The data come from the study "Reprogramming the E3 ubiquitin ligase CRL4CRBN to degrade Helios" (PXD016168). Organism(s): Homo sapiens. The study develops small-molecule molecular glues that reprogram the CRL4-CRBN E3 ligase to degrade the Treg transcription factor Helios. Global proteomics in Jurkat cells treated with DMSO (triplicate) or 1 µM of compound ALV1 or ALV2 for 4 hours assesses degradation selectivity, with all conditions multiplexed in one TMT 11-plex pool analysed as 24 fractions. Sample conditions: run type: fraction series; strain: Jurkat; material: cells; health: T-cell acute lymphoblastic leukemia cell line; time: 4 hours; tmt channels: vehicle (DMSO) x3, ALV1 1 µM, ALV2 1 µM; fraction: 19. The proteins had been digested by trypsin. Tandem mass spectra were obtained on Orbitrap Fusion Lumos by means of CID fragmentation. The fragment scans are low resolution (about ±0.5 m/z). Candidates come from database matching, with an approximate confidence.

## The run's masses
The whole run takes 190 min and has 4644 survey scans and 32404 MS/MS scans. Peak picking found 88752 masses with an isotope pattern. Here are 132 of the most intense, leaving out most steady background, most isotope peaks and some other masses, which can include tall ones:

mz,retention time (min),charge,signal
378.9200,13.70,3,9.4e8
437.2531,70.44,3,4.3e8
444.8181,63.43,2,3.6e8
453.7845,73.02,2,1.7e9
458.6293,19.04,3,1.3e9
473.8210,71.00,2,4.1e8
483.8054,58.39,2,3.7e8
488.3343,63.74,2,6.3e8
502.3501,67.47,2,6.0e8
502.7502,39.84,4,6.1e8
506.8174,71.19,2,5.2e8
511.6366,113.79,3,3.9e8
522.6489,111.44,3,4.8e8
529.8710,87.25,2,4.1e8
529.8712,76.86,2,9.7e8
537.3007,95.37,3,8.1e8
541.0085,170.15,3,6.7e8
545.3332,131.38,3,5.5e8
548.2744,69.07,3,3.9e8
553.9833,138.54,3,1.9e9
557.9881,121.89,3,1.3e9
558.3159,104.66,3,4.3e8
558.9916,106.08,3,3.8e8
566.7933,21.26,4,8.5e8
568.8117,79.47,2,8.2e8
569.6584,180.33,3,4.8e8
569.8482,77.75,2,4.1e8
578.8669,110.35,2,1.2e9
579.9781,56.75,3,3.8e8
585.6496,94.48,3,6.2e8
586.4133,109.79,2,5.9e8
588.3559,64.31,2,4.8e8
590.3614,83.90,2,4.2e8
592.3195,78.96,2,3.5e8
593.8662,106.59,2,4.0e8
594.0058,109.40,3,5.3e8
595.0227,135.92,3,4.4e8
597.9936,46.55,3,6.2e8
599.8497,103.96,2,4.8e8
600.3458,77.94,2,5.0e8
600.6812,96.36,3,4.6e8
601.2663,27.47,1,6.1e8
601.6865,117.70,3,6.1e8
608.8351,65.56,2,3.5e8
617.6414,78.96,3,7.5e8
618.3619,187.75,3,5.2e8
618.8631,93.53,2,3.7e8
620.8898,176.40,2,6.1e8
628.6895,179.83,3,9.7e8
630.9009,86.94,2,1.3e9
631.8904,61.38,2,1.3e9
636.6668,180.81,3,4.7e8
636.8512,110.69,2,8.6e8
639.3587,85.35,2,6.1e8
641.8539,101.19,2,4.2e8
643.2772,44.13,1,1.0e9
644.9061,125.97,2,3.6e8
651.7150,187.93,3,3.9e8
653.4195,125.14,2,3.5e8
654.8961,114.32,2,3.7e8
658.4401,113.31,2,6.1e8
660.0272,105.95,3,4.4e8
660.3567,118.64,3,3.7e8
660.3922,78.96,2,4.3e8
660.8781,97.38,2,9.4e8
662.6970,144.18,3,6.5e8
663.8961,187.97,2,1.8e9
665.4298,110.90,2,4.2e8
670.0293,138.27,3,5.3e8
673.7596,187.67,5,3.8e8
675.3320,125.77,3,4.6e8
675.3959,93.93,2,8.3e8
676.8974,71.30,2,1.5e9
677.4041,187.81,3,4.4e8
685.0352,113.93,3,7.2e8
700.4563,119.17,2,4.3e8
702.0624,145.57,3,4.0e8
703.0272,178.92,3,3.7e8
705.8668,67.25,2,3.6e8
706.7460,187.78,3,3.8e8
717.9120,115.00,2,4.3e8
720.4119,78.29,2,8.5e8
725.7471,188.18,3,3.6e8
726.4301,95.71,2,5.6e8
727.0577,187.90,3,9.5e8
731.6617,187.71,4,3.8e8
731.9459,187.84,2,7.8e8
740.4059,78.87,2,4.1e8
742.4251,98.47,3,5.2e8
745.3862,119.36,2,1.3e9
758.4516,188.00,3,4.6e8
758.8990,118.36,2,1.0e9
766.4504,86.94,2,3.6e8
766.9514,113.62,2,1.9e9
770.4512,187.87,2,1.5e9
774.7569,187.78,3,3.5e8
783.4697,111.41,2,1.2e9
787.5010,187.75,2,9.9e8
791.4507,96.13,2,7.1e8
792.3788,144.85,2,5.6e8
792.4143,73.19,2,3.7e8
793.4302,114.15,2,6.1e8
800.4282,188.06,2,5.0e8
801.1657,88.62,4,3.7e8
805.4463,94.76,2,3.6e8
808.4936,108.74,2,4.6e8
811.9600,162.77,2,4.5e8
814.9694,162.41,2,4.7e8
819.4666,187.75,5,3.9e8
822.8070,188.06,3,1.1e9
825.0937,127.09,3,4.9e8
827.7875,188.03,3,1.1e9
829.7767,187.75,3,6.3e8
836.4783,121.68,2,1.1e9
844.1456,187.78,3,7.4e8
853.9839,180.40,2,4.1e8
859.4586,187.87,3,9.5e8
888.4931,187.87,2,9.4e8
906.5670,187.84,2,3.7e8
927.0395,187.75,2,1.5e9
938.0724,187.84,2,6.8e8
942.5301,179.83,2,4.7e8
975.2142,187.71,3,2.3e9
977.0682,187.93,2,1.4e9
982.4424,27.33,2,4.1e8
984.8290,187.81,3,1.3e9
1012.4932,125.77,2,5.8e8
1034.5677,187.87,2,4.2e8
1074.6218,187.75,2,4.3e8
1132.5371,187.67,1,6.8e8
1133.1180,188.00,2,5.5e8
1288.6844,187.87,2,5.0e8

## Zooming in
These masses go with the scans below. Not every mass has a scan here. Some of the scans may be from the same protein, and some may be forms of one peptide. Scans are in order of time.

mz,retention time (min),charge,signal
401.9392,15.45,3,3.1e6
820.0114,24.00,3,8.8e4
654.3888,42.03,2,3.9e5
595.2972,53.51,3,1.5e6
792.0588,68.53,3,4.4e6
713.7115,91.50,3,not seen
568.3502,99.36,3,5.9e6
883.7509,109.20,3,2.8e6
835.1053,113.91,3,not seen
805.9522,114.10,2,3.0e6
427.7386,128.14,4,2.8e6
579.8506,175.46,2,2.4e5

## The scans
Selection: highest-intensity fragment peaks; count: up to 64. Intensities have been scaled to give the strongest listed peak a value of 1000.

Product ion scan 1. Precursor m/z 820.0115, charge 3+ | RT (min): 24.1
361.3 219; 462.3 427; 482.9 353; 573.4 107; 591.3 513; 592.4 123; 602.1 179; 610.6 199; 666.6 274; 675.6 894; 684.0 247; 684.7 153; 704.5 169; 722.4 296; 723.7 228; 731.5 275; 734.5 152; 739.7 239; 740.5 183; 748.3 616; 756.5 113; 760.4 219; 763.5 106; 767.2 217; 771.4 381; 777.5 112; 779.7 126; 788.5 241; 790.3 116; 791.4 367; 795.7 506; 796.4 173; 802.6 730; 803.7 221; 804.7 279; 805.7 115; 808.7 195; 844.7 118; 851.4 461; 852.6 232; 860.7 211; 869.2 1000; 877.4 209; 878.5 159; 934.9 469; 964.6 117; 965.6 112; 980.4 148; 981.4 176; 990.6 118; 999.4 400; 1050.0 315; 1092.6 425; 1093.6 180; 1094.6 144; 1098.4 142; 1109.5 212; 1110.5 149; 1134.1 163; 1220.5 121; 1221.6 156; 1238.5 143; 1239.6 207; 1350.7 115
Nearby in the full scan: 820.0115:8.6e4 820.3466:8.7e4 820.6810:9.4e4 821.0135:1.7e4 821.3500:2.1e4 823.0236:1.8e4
Putative IDs:
- (+229.16)-QEEM(+15.99)NSQQEEEEMETDAR (confidence 0.99)
Protein: Splicing factor 3B subunit 2 (SF3B2, Q13435)
Interpreted peaks:
361.3,y3
462.3,y4
482.9,b6²⁺
591.3,y5
592.4,y5 isotope
675.6,b9²⁺
684.0,y11²⁺
722.4,y6
748.3,y12²⁺
763.5,b4
791.4,y13²⁺
804.7,b11²⁺
851.4,y7
852.6,y7 isotope
869.2,b12²⁺
877.4,b5
964.6,b6
980.4,y8
1092.6,b7
1093.6,b7 isotope
1109.5,y9
1110.5,y9 isotope
1220.5,b8
1238.5,y10

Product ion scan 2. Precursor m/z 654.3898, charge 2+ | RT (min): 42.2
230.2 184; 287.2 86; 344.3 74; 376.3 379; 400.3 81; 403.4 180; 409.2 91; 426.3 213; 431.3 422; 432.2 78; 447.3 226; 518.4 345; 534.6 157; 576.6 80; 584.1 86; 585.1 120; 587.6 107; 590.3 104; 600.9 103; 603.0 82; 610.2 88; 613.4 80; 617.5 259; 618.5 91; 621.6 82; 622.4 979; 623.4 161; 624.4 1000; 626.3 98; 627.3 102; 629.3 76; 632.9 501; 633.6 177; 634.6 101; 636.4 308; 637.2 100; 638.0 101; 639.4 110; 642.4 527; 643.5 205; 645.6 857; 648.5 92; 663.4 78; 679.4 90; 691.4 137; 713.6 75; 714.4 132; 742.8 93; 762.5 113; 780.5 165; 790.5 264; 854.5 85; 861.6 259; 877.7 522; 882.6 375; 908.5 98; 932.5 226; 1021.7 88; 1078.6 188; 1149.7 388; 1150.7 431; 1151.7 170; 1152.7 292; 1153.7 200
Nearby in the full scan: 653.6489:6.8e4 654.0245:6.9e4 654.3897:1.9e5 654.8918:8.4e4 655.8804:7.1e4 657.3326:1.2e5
Putative IDs:
- (+229.16)-GGSPYVAAK(+229.16) (confidence 0.99)
Protein: DnaJ homolog subfamily C member 15 (DNAJC15, Q9Y5T4)
Interpreted peaks:
287.2,b1
344.3,b2
376.3,y1
403.4,a3
431.3,b3
432.2,b3 isotope
447.3,y2
518.4,y3
617.5,y4
618.5,y4 isotope
645.6,precursor-H2O²⁺
663.4,a5
691.4,b5
762.5,a6 or y5-H2O
780.5,y5
790.5,b6
861.6,b7
877.7,y6
932.5,b8
1021.7,y8

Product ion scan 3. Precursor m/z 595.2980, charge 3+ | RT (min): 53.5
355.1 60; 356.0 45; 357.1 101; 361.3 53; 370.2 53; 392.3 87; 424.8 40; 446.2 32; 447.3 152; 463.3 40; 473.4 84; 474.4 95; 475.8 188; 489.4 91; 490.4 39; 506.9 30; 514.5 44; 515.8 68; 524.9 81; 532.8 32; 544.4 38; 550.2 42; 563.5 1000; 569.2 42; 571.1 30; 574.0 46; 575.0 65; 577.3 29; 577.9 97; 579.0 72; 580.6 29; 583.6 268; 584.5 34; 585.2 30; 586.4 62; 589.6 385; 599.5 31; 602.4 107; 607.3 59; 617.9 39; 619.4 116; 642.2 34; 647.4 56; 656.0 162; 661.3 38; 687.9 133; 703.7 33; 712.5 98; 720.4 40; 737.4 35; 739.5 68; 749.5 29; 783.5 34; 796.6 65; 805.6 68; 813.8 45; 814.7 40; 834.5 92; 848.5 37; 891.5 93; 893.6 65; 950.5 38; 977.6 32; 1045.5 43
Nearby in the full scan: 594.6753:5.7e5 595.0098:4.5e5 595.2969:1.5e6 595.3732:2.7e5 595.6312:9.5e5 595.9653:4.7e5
Putative IDs:
- (+229.16)-EMETNGPGHQLWR (confidence 0.99)
Protein: Serine/threonine-protein kinase ATR (ATR, Q13535)
Interpreted peaks:
361.3,y2
447.3,y7²⁺
474.4,y3
475.8,y8²⁺
532.8,y9²⁺
583.6,y10²⁺
589.6,precursor-H2O³⁺
602.4,y4
619.4,b3
656.0,b10²⁺
712.5,b11²⁺
720.4,b4
739.5,y5
805.6,b12²⁺
834.5,b5
891.5,b6
893.6,y7
950.5,y8
1045.5,b8

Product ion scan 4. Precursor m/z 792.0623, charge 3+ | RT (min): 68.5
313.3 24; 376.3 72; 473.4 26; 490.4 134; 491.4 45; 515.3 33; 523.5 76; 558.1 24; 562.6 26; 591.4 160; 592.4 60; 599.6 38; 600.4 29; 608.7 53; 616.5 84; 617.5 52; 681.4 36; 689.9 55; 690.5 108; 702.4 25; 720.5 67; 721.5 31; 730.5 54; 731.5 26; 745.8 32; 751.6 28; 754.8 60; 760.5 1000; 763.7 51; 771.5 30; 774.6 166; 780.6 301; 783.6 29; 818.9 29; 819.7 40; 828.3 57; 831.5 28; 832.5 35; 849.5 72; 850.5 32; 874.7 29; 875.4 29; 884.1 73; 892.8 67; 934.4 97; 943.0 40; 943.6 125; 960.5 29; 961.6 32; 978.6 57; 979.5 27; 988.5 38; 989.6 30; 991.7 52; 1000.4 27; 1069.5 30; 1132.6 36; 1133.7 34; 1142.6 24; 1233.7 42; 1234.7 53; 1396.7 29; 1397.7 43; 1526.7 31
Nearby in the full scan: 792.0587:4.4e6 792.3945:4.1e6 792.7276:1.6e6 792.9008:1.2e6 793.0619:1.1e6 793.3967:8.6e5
Putative IDs:
- (+229.16)-C(+57.02)LINSGNGSTYEEETNK(+229.16) (confidence 0.99)
Protein: Coiled-coil domain-containing protein 82 (CCDC82, Q8N4S0)
Interpreted peaks:
376.3,y1
473.4,y2-NH3
490.4,y2
491.4,y2 isotope
591.4,y3
592.4,y3 isotope
616.5,b3
689.9,b11-H2O²⁺
720.5,y4
721.5,y4 isotope
730.5,b4
731.5,b4 isotope
831.5,y5-H2O
832.5,y5-NH3
849.5,y5
850.5,y5 isotope
943.0,b15²⁺
961.6,y6-NH3
978.6,y6
979.5,y6 isotope
988.5,b7
989.6,b7 isotope
1132.6,b9
1233.7,b10
1396.7,b11

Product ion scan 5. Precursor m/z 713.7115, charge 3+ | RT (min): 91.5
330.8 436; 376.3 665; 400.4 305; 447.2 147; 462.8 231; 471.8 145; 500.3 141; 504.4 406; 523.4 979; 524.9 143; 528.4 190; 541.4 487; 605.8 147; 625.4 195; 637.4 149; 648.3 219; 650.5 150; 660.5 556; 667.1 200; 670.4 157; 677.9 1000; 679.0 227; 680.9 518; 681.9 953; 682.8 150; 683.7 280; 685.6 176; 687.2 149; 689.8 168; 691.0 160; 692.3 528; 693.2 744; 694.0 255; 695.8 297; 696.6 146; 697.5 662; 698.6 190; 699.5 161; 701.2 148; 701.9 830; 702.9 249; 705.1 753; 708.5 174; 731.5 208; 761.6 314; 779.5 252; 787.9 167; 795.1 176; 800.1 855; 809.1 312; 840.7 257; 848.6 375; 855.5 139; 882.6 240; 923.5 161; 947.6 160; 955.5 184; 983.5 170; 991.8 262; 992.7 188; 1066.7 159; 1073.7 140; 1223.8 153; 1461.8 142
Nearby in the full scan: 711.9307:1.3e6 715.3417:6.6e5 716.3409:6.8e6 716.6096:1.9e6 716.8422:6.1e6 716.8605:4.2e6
Putative IDs:
- (+229.16)-PVDGSSSTLSMSTHFK(+229.16) (confidence 0.99)
Protein: Serine/threonine-protein kinase ATR (ATR, Q13535)
Interpreted peaks:
330.8,y3²⁺
376.3,y1
471.8,b8-H2O²⁺
523.4,y2
541.4,b3
637.4,b11-H2O²⁺
660.5,y3
680.9,b12-H2O²⁺
685.6,b5
689.8,b12²⁺
731.5,b13-H2O²⁺
761.6,y4
800.1,y13²⁺
809.1,b14²⁺
848.6,y5
882.6,b15²⁺
1066.7,y7
1073.7,b9
1461.8,b13-H2O

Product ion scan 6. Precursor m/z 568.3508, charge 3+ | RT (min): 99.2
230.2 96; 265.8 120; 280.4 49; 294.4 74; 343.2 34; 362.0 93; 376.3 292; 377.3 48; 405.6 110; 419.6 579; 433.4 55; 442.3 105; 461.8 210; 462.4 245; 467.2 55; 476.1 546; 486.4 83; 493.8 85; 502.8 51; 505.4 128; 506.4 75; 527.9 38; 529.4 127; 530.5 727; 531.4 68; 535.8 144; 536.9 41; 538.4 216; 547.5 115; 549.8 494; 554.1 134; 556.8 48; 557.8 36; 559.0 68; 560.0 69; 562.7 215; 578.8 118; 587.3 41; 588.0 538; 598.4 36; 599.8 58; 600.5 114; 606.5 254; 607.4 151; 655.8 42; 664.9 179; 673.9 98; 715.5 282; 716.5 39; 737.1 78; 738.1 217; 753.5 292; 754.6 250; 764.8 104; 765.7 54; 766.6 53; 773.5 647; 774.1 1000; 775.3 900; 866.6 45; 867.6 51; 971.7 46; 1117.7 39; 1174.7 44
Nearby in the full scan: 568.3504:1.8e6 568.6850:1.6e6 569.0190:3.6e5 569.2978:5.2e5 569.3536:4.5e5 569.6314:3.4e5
Putative IDs:
- (+229.16)-K(+229.16)YSIFTEK(+229.16) (confidence 0.99)
Protein: Cysteine protease ATG4B (ATG4B, Q9Y4P1)
Interpreted peaks:
294.4,b1²⁺
376.3,y1
419.6,b3²⁺
476.1,b4²⁺
505.4,y2
549.8,b5²⁺
559.0,y7²⁺
562.7,precursor-H2O³⁺
606.5,y3
753.5,y4
866.6,y5

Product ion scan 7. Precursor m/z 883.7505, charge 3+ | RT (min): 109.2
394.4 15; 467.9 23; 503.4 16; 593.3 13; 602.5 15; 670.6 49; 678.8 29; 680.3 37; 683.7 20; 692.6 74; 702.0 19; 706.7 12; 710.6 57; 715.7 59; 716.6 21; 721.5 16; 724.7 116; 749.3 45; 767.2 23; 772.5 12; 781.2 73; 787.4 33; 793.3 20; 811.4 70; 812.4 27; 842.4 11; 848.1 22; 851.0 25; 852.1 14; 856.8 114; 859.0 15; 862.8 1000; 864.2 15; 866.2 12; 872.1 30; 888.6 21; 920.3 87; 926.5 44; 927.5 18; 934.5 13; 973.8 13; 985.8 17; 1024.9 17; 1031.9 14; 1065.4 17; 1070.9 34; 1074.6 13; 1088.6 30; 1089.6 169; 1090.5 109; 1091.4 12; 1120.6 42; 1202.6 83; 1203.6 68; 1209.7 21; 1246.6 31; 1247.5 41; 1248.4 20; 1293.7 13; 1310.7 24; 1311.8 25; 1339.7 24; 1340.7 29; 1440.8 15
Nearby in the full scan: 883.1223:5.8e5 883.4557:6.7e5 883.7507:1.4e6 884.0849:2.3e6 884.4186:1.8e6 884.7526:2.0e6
Putative IDs:
- (+229.16)-TATVGGAM(+15.99)MGSTHIYDMSTVMSR (confidence 0.80)
- (+229.16)-TATVGGAMM(+15.99)GSTHIYDMSTVMSR (confidence 0.20)
The fragments leave the site open.
Protein: Splicing factor 3B subunit 2 (SF3B2, Q13435)
Interpreted peaks (first sequence):
670.6,y11²⁺
680.3,y6
724.7,b13²⁺
787.4,b7
811.4,y7
812.4,y7 isotope
862.8,b15²⁺
920.3,b16²⁺
926.5,y8
927.5,y8 isotope
1089.6,y9
1090.5,y9 isotope
1202.6,y10
1203.6,y10 isotope
1209.7,b11
1310.7,b12
1311.8,b12 isotope
1339.7,y11

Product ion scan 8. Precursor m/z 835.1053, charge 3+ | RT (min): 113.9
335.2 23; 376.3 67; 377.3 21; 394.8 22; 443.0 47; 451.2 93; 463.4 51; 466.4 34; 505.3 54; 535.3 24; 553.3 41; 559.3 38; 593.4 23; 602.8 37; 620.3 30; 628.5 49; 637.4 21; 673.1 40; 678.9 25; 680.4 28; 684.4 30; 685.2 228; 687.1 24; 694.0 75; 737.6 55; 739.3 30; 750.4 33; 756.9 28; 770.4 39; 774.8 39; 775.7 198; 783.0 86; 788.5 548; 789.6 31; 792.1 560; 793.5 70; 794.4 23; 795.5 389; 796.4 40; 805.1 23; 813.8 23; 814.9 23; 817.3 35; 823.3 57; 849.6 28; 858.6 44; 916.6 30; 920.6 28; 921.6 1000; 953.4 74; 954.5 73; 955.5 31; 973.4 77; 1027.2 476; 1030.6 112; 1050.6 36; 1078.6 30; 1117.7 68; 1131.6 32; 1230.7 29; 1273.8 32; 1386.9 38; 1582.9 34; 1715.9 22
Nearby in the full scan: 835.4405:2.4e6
Putative IDs:
- (+229.16)-TVYSLQPPSALSGGQPADTQTR (confidence 0.99)
Protein: Small kinetochore-associated protein (KNSTRN, Q9Y448)
Interpreted peaks:
394.8,y7²⁺
505.3,y4
559.3,y11²⁺
593.4,b3
620.3,y5
680.4,b4
685.2,b11-H2O²⁺
694.0,b11²⁺
737.6,b12²⁺
770.4,y7-H2O
775.7,b5-H2O
783.0,y16-H2O²⁺
788.5,y7
789.6,y7 isotope
792.1,y16²⁺
793.5,b5
794.4,b5 isotope
858.6,b15²⁺
916.6,y8
921.6,b6
1030.6,y10
1050.6,b19²⁺
1117.7,y11
1230.7,y12
1273.8,b10
1386.9,b11
1582.9,y16
1715.9,b15

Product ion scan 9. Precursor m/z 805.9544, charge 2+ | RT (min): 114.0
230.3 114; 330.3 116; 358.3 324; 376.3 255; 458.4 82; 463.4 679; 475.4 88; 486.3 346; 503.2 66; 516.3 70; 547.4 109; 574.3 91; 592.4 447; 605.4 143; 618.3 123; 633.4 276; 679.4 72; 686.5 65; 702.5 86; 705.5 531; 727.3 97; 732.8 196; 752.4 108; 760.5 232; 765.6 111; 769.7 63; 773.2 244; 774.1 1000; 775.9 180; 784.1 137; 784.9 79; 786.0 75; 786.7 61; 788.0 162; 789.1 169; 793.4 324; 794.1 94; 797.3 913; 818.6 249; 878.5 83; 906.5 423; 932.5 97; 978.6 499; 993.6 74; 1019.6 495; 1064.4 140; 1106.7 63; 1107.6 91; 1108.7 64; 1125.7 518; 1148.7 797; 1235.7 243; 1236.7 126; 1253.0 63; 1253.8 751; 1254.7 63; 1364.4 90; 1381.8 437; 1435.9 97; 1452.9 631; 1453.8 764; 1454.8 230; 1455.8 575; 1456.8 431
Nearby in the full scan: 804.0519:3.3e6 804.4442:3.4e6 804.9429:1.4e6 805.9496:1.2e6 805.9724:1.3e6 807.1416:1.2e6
Putative IDs:
- (+229.16)-QQFC(+57.02)ILESK(+229.16) (confidence 0.99)
Protein: Proline-rich protein 11 (PRR11, Q96HE9)
Interpreted peaks:
330.3,a1
358.3,b1
376.3,y1
458.4,a2
463.4,y2
486.3,b2
574.3,y3-H2O
592.4,y3
605.4,a3
633.4,b3
705.5,y4
793.4,b4
797.3,precursor-H2O²⁺
818.6,y5
878.5,a5
906.5,b5
978.6,y6
1019.6,b6
1107.6,y7-H2O
1125.7,y7
1148.7,b7
1235.7,b8
1253.8,y8
1254.7,y8 isotope

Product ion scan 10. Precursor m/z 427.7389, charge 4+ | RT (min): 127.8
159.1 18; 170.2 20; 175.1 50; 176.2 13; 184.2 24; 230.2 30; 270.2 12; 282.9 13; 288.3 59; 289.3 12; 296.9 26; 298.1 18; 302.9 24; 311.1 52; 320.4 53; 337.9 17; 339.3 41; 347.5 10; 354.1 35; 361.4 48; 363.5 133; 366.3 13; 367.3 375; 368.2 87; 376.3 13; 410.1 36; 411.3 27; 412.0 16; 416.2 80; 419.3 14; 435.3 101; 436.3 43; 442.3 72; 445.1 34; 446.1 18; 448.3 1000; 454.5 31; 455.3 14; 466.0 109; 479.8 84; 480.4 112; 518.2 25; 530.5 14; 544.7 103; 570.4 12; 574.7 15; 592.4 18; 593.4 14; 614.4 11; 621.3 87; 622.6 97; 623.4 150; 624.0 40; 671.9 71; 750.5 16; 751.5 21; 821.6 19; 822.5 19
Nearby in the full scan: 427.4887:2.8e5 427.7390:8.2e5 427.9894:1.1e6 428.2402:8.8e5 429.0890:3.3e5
Putative IDs:
- (+229.16)-HPPIFHEWFLR (confidence 0.99)
Protein: Serine/threonine-protein kinase ATR (ATR, Q13535)
Interpreted peaks:
175.1,y1
184.2,b1²⁺
288.3,y2
339.3,a1
363.5,b7³⁺
367.3,b1
368.2,b1 isotope
435.3,y3
448.3,y10³⁺
479.8,b6²⁺
544.7,b7²⁺
621.3,y4
622.6,y9²⁺

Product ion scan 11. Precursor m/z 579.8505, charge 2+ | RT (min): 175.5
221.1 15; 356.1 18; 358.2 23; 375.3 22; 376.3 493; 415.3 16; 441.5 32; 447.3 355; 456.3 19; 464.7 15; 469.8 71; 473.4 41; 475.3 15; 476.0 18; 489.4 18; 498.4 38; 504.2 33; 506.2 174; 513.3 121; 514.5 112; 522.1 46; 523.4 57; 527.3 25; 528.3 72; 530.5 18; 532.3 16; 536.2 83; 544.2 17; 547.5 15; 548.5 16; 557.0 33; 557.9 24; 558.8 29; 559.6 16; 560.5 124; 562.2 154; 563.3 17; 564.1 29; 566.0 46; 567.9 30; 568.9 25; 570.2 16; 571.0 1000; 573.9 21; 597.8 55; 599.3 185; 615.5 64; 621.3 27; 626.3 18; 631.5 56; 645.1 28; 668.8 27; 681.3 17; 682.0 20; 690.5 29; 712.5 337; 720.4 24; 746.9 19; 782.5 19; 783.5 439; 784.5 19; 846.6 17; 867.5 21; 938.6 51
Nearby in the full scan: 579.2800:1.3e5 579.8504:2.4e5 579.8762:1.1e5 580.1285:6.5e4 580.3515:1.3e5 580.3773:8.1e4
Putative IDs: no peptide assigned

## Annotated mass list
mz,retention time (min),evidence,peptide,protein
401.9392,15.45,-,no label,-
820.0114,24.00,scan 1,(+229.16)-QEEM(+15.99)NSQQEEEEMETDAR,SF3B2
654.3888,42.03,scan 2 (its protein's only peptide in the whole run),(+229.16)-GGSPYVAAK(+229.16),DNAJC15 (rests on one peptide)
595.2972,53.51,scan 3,(+229.16)-EMETNGPGHQLWR,ATR
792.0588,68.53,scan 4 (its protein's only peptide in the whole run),(+229.16)-C(+57.02)LINSGNGSTYEEETNK(+229.16),CCDC82 (rests on one peptide)
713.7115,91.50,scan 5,(+229.16)-PVDGSSSTLSMSTHFK(+229.16),ATR
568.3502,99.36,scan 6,(+229.16)-K(+229.16)YSIFTEK(+229.16),ATG4B
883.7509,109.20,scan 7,(+229.16)-TATVGGAM(+15.99)MGSTHIYDMSTVMSR (site uncertain),SF3B2
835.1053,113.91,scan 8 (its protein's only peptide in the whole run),(+229.16)-TVYSLQPPSALSGGQPADTQTR,KNSTRN (rests on one peptide)
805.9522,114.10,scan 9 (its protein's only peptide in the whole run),(+229.16)-QQFC(+57.02)ILESK(+229.16),PRR11 (rests on one peptide)
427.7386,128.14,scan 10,(+229.16)-HPPIFHEWFLR,ATR
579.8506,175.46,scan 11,no label,-

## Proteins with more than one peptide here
- Scans 1 and 7: 2 peptides of Splicing factor 3B subunit 2 (SF3B2, Q13435). These scans cover residues 284-301 and 792-814 of its 895 residues.
- Scans 3, 5 and 10: 3 peptides of Serine/threonine-protein kinase ATR (ATR, Q13535). These scans cover residues 1432-1444, 2229-2244 and 2432-2442 of its 2644 residues.